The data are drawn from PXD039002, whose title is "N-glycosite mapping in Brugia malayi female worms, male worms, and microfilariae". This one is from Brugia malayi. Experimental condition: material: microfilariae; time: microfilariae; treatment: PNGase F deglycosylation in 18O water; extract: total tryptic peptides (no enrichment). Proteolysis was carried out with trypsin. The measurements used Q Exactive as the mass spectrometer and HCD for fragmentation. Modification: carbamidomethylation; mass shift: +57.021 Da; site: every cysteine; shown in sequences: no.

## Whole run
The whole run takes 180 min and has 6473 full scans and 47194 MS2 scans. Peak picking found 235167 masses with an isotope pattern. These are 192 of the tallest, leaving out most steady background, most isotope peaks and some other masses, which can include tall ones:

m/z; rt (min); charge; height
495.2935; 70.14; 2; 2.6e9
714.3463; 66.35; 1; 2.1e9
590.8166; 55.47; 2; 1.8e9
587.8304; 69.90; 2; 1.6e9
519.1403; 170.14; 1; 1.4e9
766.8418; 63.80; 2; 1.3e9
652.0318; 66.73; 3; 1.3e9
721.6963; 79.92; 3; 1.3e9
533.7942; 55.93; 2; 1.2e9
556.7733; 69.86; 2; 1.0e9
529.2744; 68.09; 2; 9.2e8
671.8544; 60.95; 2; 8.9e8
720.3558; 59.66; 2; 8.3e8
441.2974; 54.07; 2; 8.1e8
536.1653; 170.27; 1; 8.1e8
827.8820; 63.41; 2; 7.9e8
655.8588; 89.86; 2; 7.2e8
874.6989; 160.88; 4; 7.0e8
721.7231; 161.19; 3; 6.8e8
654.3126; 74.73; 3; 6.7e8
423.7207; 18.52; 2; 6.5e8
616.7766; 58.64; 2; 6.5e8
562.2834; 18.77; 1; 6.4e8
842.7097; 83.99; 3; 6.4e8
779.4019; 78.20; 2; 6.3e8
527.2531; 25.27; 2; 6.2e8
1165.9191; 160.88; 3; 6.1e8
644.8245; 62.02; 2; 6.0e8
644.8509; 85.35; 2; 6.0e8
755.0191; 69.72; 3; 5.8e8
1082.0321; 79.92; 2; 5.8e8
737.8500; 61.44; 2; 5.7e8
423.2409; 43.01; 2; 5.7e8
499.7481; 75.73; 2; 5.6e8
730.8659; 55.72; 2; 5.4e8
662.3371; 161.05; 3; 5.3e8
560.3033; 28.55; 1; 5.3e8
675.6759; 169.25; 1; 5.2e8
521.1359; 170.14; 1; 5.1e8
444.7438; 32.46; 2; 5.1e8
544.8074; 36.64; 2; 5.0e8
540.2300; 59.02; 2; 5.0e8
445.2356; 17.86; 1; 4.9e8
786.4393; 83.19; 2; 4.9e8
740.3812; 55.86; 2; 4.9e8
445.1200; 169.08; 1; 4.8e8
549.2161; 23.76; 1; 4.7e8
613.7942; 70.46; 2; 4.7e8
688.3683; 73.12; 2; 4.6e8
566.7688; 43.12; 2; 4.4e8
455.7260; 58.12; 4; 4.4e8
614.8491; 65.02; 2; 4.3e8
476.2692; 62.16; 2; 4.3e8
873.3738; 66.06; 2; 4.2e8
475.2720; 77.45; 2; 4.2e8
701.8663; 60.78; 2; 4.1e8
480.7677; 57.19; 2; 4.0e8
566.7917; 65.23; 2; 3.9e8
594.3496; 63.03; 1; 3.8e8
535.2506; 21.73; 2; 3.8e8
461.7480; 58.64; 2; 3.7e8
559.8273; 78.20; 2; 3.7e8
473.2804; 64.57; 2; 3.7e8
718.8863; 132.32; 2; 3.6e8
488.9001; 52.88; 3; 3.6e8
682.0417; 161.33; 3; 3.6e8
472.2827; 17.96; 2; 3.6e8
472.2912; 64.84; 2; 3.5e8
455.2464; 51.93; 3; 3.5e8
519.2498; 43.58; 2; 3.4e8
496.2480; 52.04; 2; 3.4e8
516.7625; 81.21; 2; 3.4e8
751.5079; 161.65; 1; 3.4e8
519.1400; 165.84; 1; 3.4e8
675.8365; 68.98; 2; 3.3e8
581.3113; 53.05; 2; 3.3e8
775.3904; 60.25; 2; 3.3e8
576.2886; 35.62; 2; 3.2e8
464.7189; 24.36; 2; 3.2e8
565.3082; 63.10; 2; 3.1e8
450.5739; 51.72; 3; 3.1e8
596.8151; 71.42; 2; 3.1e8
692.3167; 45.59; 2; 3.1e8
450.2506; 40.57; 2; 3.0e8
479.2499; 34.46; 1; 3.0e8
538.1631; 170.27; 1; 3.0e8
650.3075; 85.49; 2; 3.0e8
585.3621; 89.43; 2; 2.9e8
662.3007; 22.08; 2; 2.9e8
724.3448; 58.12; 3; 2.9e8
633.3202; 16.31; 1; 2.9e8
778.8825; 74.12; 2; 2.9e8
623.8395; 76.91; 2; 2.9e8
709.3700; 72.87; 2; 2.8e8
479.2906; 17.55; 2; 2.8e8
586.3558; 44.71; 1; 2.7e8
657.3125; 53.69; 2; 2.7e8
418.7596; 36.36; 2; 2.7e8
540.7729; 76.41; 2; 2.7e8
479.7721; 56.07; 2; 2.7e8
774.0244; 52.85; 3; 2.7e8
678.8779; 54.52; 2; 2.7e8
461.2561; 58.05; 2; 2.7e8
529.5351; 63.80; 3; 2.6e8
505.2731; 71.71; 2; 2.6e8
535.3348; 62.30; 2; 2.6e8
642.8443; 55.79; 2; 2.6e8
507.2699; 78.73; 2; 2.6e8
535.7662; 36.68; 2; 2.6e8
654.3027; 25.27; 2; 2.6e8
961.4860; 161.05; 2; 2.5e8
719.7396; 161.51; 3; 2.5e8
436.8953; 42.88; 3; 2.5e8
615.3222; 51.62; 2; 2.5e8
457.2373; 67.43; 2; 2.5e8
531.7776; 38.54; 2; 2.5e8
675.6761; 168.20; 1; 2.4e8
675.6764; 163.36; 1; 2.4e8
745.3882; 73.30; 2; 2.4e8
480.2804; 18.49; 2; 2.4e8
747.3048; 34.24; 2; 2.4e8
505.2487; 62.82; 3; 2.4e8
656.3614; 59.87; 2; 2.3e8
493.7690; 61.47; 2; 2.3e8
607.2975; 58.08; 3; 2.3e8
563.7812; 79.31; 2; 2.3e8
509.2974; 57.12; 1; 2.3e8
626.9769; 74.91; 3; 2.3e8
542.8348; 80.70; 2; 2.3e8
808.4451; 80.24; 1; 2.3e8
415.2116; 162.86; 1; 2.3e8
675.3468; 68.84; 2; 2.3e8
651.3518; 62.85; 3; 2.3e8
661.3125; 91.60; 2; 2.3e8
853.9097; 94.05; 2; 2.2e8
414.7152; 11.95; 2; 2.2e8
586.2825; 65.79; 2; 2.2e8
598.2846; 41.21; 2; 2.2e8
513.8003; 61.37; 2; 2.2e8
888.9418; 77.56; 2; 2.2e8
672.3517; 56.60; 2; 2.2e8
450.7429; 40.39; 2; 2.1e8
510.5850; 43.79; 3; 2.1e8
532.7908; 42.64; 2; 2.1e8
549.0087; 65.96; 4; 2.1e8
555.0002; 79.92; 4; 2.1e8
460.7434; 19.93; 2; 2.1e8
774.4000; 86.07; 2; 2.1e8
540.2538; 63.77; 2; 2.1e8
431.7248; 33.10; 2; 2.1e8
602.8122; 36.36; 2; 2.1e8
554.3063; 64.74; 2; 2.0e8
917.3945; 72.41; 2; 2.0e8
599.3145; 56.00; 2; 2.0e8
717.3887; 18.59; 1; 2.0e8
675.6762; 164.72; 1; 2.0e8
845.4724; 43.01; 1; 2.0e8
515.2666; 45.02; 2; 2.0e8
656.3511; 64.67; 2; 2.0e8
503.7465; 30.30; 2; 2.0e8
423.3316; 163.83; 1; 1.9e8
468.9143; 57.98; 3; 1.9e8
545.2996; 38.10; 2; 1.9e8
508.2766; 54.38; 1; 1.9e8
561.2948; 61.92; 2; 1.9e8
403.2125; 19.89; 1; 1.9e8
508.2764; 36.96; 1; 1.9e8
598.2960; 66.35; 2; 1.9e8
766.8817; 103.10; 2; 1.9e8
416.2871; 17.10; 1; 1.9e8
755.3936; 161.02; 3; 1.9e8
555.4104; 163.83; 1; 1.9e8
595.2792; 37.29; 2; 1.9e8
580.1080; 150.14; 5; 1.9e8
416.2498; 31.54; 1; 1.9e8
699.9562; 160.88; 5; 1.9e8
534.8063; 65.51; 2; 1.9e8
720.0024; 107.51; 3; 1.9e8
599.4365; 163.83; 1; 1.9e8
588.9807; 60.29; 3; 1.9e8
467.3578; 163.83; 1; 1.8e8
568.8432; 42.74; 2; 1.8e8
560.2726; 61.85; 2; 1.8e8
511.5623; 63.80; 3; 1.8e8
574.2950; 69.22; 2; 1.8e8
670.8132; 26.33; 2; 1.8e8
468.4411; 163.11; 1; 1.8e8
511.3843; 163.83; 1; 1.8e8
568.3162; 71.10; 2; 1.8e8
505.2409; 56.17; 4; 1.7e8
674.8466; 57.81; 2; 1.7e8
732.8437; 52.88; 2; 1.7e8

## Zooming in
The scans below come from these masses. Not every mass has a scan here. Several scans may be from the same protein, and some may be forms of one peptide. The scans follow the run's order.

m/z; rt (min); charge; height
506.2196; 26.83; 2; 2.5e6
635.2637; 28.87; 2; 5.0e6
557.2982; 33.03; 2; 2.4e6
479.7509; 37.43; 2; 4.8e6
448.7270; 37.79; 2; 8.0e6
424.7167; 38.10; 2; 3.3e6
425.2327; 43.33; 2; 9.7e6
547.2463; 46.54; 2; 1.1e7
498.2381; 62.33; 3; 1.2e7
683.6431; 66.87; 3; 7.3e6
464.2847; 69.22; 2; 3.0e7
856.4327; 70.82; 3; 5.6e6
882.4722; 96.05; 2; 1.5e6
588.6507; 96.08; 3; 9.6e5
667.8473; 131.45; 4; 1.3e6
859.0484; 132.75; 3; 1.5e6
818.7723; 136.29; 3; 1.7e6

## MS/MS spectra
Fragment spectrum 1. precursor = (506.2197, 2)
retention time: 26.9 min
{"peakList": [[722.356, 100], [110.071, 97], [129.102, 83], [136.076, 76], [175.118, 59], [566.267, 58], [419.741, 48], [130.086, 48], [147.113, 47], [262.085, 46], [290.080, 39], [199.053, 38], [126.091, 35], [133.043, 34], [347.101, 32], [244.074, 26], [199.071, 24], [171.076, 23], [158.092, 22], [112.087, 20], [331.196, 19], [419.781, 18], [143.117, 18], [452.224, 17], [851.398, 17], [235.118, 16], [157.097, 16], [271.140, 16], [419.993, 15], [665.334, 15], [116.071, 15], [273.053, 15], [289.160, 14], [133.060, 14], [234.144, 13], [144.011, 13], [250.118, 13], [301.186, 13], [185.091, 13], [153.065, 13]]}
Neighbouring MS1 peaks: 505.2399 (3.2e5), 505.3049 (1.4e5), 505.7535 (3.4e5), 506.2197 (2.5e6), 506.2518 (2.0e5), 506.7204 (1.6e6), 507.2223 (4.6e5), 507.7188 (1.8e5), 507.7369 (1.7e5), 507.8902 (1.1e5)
Candidate: CEGVNYNR
Match probability: 0.99
Source protein: BMA-NOAH-1, isoform a (bma-noah-1, A0A0K0J6N4)
Peak labels: 112.087 (immonium R-17), 129.102 (internal GV-28), 133.043 (a1), 136.076 (immonium Y), 157.097 (internal GV), 158.092 (y1-17), 175.118 (y1), 262.085 (a2), 271.140 (internal GVN), 289.160 (y2), 290.080 (b2), 347.101 (b3), 452.224 (y3), 566.267 (y4), 665.334 (y5), 722.356 (y6), 851.398 (y7)

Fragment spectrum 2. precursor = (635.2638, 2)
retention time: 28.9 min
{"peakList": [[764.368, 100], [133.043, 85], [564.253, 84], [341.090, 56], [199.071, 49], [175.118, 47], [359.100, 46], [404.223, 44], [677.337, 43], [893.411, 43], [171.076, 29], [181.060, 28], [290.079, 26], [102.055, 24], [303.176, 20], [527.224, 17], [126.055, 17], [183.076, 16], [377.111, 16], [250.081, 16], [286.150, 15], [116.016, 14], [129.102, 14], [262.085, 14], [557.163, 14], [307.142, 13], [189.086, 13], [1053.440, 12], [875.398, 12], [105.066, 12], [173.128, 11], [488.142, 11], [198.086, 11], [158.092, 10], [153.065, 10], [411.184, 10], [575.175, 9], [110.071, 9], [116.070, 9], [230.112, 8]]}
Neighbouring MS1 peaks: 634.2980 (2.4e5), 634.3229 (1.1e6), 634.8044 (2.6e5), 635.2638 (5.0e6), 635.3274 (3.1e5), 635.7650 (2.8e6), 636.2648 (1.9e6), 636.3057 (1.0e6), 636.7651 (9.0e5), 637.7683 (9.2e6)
Candidate: ESCESLCTQR
Match probability: 0.99
Source protein: BMA-NOAH-1, isoform a (bma-noah-1, A0A0K0J6N4)
Peak labels: 102.055 (a1), 133.043 (immonium C(cam)), 158.092 (y1-17), 175.118 (y1), 189.086 (a2), 199.071 (b2-18), 230.112 (internal TQ), 262.085 (internal CT), 286.150 (y2-17), 290.079 (internal CE), 303.176 (y2), 359.100 (b3-18), 377.111 (b3), 404.223 (y3), 488.142 (b4-18), 527.224 (y8^2+), 564.253 (y4), 575.175 (b5-18), 677.337 (y5), 764.368 (y6), 875.398 (y7-18), 893.411 (y7), 1053.440 (y8)

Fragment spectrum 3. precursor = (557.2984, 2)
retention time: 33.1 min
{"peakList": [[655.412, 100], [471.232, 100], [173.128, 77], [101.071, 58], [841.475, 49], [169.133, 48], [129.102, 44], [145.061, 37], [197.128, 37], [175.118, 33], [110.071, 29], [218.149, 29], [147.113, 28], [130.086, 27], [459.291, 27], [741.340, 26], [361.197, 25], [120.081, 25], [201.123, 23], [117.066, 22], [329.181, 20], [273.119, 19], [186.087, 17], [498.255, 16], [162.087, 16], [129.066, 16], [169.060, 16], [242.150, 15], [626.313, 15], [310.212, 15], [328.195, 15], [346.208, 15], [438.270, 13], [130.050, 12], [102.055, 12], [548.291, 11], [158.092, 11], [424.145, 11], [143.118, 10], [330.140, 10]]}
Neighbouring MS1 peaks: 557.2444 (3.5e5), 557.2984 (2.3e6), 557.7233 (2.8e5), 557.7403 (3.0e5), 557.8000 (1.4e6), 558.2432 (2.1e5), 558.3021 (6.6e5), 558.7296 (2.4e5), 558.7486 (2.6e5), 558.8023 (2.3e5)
Candidate: SGQGEPVLQAK
Match probability: 0.99
Source protein: BMA-NOAH-1, isoform a (bma-noah-1, A0A0K0J6N4)
Peak labels: 101.071 (immonium Q), 102.055 (immonium E), 117.066 (a2), 129.102 (y1-18), 130.086 (y1-17), 145.061 (b2), 147.113 (y1), 201.123 (y2-17), 218.149 (y2), 273.119 (b3), 310.212 (internal PVL), 328.195 (y3-18), 329.181 (y3-17), 330.140 (b4), 346.208 (y3), 438.270 (internal PVLQ), 459.291 (y4), 548.291 (parent-18^2+), 655.412 (y6), 841.475 (y8)

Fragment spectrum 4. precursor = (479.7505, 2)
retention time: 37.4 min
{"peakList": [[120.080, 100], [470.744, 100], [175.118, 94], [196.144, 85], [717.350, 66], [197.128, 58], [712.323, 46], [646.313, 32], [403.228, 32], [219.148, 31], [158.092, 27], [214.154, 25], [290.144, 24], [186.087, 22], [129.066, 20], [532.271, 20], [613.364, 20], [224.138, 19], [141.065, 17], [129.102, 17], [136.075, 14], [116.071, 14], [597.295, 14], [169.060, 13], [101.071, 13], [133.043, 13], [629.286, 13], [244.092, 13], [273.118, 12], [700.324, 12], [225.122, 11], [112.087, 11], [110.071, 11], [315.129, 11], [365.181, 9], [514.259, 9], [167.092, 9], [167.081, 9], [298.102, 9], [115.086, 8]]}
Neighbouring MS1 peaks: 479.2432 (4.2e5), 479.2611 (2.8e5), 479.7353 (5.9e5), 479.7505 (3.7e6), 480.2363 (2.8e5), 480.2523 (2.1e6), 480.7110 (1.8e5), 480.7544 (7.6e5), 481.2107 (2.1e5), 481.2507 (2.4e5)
Candidate: QLANELDR
Match probability: 0.99
Source protein: BMA-NOAH-1, isoform a (bma-noah-1, A0A0K0J6N4)
Peak labels: 101.071 (a1), 112.087 (immonium R-17), 158.092 (y1-17), 175.118 (y1), 186.087 (internal AN), 214.154 (a2), 224.138 (b2-18), 225.122 (b2-17), 244.092 (internal NE), 273.118 (y2-17), 290.144 (y2), 315.129 (internal ANE), 403.228 (y3), 470.744 (parent-18^2+), 514.259 (y4-18), 532.271 (y4), 629.286 (y5-17), 646.313 (y5), 700.324 (y6-17), 717.350 (y6)

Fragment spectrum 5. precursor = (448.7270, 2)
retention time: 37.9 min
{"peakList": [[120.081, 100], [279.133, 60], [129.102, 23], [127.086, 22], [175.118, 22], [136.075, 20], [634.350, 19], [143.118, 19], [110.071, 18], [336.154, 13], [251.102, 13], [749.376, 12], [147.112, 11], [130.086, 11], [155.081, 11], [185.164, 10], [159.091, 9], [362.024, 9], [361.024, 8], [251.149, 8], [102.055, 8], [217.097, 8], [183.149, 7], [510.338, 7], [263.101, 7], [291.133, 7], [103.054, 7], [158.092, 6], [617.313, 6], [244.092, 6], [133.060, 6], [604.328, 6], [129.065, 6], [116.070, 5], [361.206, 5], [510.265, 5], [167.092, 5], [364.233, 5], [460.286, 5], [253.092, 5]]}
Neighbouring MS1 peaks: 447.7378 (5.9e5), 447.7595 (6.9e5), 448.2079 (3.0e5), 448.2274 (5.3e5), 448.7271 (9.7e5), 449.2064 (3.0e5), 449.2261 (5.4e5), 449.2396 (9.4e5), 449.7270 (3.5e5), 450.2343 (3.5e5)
Candidate: FDSSSVVR
Match probability: 0.80
Source protein: BMA-NOAH-1, isoform a (bma-noah-1, A0A0K0J6N4), if the peptide is right
Peak labels: 120.081 (immonium F), 158.092 (y1-17), 175.118 (y1), 263.101 (b2), 460.286 (y4), 634.350 (y6), 749.376 (y7)

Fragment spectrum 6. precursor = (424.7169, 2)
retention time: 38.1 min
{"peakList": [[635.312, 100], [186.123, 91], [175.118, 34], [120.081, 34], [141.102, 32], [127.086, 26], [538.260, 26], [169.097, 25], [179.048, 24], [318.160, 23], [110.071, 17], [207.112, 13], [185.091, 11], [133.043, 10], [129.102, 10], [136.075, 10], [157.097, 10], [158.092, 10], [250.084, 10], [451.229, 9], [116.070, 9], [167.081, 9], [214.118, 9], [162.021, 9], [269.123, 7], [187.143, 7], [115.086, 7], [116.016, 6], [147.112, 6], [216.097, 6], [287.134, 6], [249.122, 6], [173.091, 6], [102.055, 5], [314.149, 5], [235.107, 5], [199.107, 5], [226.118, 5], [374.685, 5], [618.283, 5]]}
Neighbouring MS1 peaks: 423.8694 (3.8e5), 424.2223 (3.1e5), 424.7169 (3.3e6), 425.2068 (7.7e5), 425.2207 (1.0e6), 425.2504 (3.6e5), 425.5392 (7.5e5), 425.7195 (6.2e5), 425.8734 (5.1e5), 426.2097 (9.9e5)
Candidate: NVPSFER
Match probability: 0.95
Source protein: BMA-NOAH-1, isoform a (bma-noah-1, A0A0K0J6N4)
Peak labels: 102.055 (immonium E), 120.081 (immonium F), 157.097 (internal PS-28), 158.092 (y1-17), 167.081 (internal PS-18), 175.118 (y1), 185.091 (internal PS), 186.123 (a2), 207.112 (internal SF-28), 214.118 (b2), 235.107 (internal SF), 287.134 (y2-17), 318.160 (y5^2+), 451.229 (y3), 538.260 (y4), 618.283 (y5-17), 635.312 (y5)

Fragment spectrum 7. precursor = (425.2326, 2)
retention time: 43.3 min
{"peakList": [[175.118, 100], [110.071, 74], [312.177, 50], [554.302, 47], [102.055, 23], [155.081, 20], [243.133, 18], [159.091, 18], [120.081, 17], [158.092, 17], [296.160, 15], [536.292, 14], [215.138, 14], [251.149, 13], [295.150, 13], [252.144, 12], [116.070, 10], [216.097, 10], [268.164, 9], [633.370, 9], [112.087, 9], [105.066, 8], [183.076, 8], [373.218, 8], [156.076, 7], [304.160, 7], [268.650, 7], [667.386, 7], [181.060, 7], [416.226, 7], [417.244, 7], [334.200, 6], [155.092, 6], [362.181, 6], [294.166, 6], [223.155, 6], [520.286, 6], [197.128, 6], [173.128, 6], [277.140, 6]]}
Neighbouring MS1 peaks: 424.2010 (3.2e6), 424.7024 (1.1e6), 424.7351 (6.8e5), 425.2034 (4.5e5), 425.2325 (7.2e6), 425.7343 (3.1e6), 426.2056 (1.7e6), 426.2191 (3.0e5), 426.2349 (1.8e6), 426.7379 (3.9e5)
Candidate: (-17.03)-QALELHR
Match probability: 0.95
Source protein: BMA-NOAH-1, isoform a (bma-noah-1, A0A0K0J6N4)
Peak labels: 102.055 (immonium E), 110.071 (immonium H), 112.087 (immonium R-17), 155.081 (a2), 158.092 (y1-17), 175.118 (y1), 183.076 (b2), 215.138 (internal LE-28), 223.155 (internal LH-28), 243.133 (internal LE), 251.149 (internal LH), 268.164 (a3), 268.650 (y4-18^2+), 294.166 (y2-18), 295.150 (y2-17), 296.160 (b3), 312.177 (y2), 334.200 (y5^2+), 416.226 (parent-18^2+), 536.292 (y4-18), 554.302 (y4), 667.386 (y5)

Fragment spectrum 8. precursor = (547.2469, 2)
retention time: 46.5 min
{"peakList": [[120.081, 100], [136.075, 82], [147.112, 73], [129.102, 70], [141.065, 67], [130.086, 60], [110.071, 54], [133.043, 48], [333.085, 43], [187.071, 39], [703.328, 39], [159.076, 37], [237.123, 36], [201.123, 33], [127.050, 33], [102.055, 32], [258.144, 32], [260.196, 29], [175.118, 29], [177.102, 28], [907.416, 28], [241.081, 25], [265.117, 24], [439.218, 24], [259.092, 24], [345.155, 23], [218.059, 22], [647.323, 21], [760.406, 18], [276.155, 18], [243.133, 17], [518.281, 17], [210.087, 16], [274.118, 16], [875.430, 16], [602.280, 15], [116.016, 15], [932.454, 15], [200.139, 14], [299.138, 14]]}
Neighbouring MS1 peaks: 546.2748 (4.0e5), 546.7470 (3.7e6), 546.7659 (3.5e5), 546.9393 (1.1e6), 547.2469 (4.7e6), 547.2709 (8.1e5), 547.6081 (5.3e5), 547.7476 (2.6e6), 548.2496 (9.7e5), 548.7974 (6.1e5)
Candidate: ADGFTYYEK
Match probability: 0.99
Source protein: BMA-NOAH-1, isoform a (bma-noah-1, A0A0K0J6N4)
Peak labels: 102.055 (immonium E), 120.081 (immonium F), 129.102 (y1-18), 130.086 (y1-17), 136.075 (immonium Y), 147.112 (y1), 159.076 (a2), 187.071 (b2), 237.123 (internal TY-28), 258.144 (y2-18), 265.117 (internal TY), 276.155 (y2), 439.218 (y3), 602.280 (y4), 703.328 (y5), 907.416 (y7)

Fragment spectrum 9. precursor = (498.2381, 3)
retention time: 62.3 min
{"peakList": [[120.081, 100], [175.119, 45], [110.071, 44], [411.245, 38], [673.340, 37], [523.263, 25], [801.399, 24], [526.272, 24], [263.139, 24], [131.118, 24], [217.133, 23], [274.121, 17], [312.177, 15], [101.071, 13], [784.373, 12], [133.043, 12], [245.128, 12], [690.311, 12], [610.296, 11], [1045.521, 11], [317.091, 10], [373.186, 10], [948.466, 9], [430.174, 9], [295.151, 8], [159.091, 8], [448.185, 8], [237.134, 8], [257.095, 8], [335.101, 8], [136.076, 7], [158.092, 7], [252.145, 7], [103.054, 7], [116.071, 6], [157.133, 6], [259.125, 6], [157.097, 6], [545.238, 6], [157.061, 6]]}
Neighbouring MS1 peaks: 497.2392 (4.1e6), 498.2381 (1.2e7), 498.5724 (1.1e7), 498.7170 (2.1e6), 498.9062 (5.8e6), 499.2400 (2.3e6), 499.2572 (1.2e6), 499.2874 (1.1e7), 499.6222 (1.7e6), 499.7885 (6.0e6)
Candidate: ICSSPFQFDVHR
Match probability: 0.99
Source protein: BMA-NOAH-1, isoform a (bma-noah-1, A0A0K0J6N4)
Peak labels: 101.071 (immonium Q), 110.071 (immonium H), 120.081 (immonium F), 133.043 (immonium C(cam)), 158.092 (y1-17), 175.119 (y1), 217.133 (internal PF-28), 237.134 (internal VH), 245.128 (internal PF), 274.121 (b2), 295.151 (y2-17), 312.177 (y2), 317.091 (internal CSS-18), 335.101 (internal CSS), 373.186 (internal PFQ), 411.245 (y3), 430.174 (b4-18), 448.185 (b4), 523.263 (y8^2+), 526.272 (y4), 545.238 (b5), 610.296 (y10^2+), 673.340 (y5), 690.311 (y11^2+), 784.373 (y6-17), 801.399 (y6), 948.466 (y7), 1045.521 (y8)

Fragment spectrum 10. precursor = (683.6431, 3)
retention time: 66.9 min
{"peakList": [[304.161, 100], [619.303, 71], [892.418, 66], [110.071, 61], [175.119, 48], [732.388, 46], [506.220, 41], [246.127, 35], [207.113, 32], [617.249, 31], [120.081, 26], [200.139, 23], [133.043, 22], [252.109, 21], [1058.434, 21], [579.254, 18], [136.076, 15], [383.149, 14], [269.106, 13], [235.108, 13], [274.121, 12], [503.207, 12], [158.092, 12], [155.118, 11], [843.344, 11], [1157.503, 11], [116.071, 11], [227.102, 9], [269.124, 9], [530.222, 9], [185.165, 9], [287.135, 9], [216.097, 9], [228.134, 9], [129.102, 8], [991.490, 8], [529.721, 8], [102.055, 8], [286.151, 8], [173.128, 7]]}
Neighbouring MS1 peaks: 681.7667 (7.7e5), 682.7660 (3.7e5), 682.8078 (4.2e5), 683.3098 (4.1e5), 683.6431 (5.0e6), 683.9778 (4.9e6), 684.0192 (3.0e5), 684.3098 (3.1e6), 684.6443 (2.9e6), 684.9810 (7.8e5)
Candidate: SFMHNPETNVCILSDER
Match probability: 0.99
Source protein: BMA-NOAH-1, isoform a (bma-noah-1, A0A0K0J6N4)
Peak labels: 102.055 (immonium E), 110.071 (immonium H), 120.081 (immonium F), 133.043 (immonium C(cam)), 158.092 (y1-17), 175.119 (y1), 207.113 (a2), 216.097 (internal TN), 227.102 (internal PE), 235.108 (b2), 246.127 (internal CI-28), 252.109 (b4^2+), 269.106 (internal MH), 274.121 (internal CI), 286.151 (y2-18), 287.135 (y2-17), 304.161 (y2), 383.149 (internal MHN), 503.207 (b4), 506.220 (y4), 529.721 (b9^2+), 530.222 (b9^2+ isotope), 579.254 (b10^2+), 617.249 (b5), 619.303 (y5), 732.388 (y6), 843.344 (b7), 892.418 (y7), 991.490 (y8), 1058.434 (b9), 1157.503 (b10)

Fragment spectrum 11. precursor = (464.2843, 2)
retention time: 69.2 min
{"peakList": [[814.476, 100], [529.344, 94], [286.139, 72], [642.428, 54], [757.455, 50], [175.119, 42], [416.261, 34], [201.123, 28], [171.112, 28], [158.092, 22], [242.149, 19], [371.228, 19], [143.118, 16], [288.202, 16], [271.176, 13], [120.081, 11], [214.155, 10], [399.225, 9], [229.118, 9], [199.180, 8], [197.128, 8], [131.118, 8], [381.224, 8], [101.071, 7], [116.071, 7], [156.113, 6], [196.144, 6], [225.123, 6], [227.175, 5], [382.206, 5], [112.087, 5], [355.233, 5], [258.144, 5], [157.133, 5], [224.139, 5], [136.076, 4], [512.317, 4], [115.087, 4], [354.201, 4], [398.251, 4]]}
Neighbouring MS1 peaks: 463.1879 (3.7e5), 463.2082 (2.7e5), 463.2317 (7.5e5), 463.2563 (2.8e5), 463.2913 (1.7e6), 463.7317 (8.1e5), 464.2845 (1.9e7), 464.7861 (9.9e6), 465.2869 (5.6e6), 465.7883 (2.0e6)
Candidate: LGDILQLR
Match probability: 0.99
Source protein: BMA-NOAH-1, isoform a (bma-noah-1, A0A0K0J6N4)
Peak labels: 101.071 (immonium Q), 112.087 (immonium R-17), 143.118 (a2), 158.092 (y1-17), 171.112 (b2), 175.119 (y1), 199.180 (internal IL-28), 201.123 (internal DI-28), 214.155 (internal LQ-28), 227.175 (internal IL), 229.118 (internal DI), 242.149 (internal LQ), 258.144 (a3), 271.176 (y2-17), 286.139 (b3), 288.202 (y2), 355.233 (internal ILQ), 371.228 (a4), 398.251 (y3-18), 399.225 (b4), 416.261 (y3), 529.344 (y4), 642.428 (y5), 757.455 (y6), 814.476 (y7)

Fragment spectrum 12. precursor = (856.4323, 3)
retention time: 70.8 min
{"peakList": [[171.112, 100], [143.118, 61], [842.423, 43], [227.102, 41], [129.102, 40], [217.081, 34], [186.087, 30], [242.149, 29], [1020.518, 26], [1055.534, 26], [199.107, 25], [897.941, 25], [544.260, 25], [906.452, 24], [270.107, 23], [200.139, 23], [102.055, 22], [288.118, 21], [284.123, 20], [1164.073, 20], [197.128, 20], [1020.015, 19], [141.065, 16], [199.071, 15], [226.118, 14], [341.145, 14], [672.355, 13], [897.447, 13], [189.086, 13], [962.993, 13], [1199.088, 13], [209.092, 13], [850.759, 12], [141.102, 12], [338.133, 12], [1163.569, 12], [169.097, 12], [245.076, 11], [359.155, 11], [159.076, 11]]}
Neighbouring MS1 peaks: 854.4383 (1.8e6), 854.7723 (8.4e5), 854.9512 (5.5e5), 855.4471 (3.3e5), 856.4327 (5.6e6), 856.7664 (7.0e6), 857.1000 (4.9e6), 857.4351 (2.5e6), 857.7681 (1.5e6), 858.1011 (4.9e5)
Candidate: VAASEANIQPEISGGDKLDKPADEL
Match probability: 0.90
Source protein: BMA-NOAH-1, isoform a (bma-noah-1, A0A0K0J6N4)
Peak labels: 102.055 (immonium E), 141.065 (internal AS-18), 141.102 (internal PA-28), 143.118 (a2), 159.076 (internal AS), 169.097 (internal PA), 171.112 (b2), 186.087 (internal AN), 189.086 (internal SE-28), 199.071 (internal SE-18), 199.107 (internal PE-28), 209.092 (internal PE-18), 217.081 (internal SE), 226.118 (internal QP), 227.102 (internal PE), 242.149 (b3), 245.076 (internal DE), 270.107 (internal ASE-18), 284.123 (internal PAD), 288.118 (internal ASE), 359.155 (internal AASE), 544.260 (y5), 672.355 (y6), 842.423 (y16^2+), 850.759 (parent-17^3+), 897.447 (y17-18^2+), 897.941 (y17-17^2+), 906.452 (y17^2+), 962.993 (y18^2+), 1020.015 (y19^2+), 1020.518 (y19^2+ isotope), 1055.534 (y20^2+), 1163.569 (y22^2+), 1164.073 (y22^2+ isotope), 1199.088 (y23^2+)

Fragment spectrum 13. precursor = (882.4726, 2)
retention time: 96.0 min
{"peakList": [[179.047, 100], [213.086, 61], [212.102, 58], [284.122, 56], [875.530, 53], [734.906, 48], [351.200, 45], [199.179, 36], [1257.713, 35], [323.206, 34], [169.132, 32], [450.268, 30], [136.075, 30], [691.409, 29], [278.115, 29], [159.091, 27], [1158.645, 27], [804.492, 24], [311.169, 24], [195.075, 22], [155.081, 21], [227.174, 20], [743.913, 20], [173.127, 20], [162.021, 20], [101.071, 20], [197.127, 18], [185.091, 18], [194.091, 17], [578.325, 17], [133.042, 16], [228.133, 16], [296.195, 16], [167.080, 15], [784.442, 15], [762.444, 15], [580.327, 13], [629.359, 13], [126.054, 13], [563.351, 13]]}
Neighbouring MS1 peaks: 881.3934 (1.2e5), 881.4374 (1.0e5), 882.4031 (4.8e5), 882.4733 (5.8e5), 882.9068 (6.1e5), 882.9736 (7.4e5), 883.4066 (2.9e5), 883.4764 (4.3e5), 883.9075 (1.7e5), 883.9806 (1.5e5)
Candidate: LPGPVVQIAPDAVQTVC
Match probability: 0.99
Source protein: BMA-NOAH-1, isoform a (bma-noah-1, A0A0K0J6N4)
Peak labels: 101.071 (immonium Q), 133.042 (immonium C(cam)), 179.047 (y1), 278.115 (y2), 284.122 (internal APD), 296.195 (internal PVV), 351.200 (internal PGPV), 450.268 (internal PGPVV), 563.351 (b6), 578.325 (internal PGPVVQ), 691.409 (b7), 804.492 (b8), 875.530 (b9), 1158.645 (b12), 1257.713 (b13)

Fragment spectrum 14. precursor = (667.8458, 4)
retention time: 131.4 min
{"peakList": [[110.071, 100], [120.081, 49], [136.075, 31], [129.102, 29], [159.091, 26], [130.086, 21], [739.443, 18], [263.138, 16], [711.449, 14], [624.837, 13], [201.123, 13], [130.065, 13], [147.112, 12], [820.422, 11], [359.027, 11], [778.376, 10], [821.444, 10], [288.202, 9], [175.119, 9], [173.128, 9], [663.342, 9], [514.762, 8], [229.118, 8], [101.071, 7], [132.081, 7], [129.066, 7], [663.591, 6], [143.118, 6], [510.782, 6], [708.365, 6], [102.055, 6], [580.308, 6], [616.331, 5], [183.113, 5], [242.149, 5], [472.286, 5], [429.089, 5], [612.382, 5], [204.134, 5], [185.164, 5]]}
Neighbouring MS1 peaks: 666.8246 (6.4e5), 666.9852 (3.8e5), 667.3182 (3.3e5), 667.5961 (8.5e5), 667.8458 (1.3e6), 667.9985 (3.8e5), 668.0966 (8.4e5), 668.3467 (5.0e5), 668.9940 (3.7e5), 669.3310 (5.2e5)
Candidate: TTLRPAVHSGIDLYDLHCLEQTK as its M+1 isotope
Match probability: 0.90
Source protein: BMA-NOAH-1, isoform a (bma-noah-1, A0A0K0J6N4)
Peak labels: 101.071 (immonium Q), 102.055 (immonium E), 110.071 (immonium H), 129.102 (y1-18), 130.086 (y1-17), 136.075 (immonium Y), 147.112 (y1), 201.123 (internal ID-28), 229.118 (internal ID), 472.286 (b4), 510.782 (b10^2+), 514.762 (y8^2+), 624.837 (b12^2+), 663.342 (parent-17^4+), 663.591 (parent-17^4+ isotope), 711.449 (a7), 739.443 (b7), 778.376 (y6), 820.422 (b15^2+)

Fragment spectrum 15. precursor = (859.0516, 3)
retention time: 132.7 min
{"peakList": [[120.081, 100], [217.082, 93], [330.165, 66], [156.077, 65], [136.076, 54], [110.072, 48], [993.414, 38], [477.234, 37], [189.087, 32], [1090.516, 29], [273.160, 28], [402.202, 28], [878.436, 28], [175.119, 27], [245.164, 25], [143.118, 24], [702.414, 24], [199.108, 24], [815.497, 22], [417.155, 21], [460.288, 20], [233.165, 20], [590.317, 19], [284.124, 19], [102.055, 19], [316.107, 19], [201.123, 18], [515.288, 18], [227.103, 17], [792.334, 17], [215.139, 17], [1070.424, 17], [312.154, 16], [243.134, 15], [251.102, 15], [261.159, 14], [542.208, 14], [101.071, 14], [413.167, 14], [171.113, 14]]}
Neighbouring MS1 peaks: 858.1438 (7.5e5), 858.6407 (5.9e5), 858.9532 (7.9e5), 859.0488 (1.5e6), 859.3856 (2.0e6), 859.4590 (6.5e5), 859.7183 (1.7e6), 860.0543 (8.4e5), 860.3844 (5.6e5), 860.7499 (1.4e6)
Candidate: SELFIPEGEEFQVDYFDITCH
Match probability: 0.90
Source protein: BMA-NOAH-1, isoform a (bma-noah-1, A0A0K0J6N4)
Peak labels: 101.071 (immonium Q), 102.055 (immonium E), 110.072 (immonium H), 120.081 (immonium F), 136.076 (immonium Y), 156.077 (y1), 189.087 (a2), 199.108 (internal PE-28), 215.139 (internal IT), 217.082 (b2), 227.103 (internal PE), 233.165 (internal LF-28), 243.134 (internal EL), 261.159 (internal LF), 284.124 (internal PEG), 312.154 (b3-18), 316.107 (y2), 330.165 (b3), 413.167 (internal PEGE), 417.155 (y3), 477.234 (b4), 542.208 (internal PEGEE), 590.317 (b5), 792.334 (y6), 993.414 (y16^2+), 1070.424 (y8)

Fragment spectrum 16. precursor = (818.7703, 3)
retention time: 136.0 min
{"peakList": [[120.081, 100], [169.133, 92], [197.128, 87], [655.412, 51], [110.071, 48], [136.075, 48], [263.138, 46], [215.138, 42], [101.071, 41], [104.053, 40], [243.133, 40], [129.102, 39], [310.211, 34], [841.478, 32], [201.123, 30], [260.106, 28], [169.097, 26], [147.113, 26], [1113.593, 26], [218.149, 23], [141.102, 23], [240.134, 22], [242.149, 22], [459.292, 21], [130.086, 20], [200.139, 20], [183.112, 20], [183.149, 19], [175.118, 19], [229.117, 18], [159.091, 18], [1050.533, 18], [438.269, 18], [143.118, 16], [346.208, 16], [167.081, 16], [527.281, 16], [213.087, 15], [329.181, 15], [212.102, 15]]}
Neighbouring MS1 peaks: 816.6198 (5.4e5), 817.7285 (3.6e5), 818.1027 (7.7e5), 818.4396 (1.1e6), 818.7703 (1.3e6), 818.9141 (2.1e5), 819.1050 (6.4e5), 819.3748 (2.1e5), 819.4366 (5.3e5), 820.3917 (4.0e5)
Candidate: IELGNPVLMQMLSGQGEPVLQAK as its M+2 isotope
Match probability: 0.90
Source protein: BMA-NOAH-1, isoform a (bma-noah-1, A0A0K0J6N4)
Peak labels: 101.071 (immonium Q), 104.053 (immonium M), 129.102 (y1-18), 130.086 (y1-17), 147.113 (y1), 200.139 (y2-18), 201.123 (y2-17), 215.138 (a2), 218.149 (y2), 243.133 (b2), 310.211 (internal PVL), 329.181 (y3-17), 346.208 (y3), 438.269 (internal PVLQ), 459.292 (y4), 527.281 (b5), 655.412 (y6), 841.478 (y8), 1113.593 (y11)

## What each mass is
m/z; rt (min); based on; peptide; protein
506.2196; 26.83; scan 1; CEGVNYNR; bma-noah-1
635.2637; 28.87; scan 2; ESCESLCTQR; bma-noah-1
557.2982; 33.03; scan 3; SGQGEPVLQAK; bma-noah-1
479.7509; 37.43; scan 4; QLANELDR; bma-noah-1
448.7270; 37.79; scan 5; FDSSSVVR (uncertain); bma-noah-1, if the peptide is right
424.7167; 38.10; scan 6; NVPSFER; bma-noah-1
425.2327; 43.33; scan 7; (-17.03)-QALELHR; bma-noah-1
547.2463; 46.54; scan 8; ADGFTYYEK; bma-noah-1
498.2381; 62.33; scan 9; ICSSPFQFDVHR; bma-noah-1
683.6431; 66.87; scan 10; SFMHNPETNVCILSDER; bma-noah-1
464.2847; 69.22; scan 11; LGDILQLR; bma-noah-1
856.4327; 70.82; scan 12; VAASEANIQPEISGGDKLDKPADEL; bma-noah-1
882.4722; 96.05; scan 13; LPGPVVQIAPDAVQTVC; bma-noah-1
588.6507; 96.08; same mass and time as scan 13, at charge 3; LPGPVVQIAPDAVQTVC; bma-noah-1
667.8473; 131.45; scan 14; TTLRPAVHSGIDLYDLHCLEQTK as its M+1 isotope; bma-noah-1
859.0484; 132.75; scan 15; SELFIPEGEEFQVDYFDITCH; bma-noah-1
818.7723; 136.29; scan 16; IELGNPVLMQMLSGQGEPVLQAK as its M+2 isotope; bma-noah-1

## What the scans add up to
- Scans 1, 2, 3, 4, 6, 7, 8, 9, 10, 11, 12, 13, 14, 15 and 16: 15 peptides of BMA-NOAH-1, isoform a (bma-noah-1, A0A0K0J6N4). These scans cover residues 120-131, 227-234, 241-250, 262-278, 290-298, 309-315, 378-398, 473-495, 540-547, 664-680, 738-762, 767-773 and 845-875 of its 1090 residues. Scan 5 may belong here too.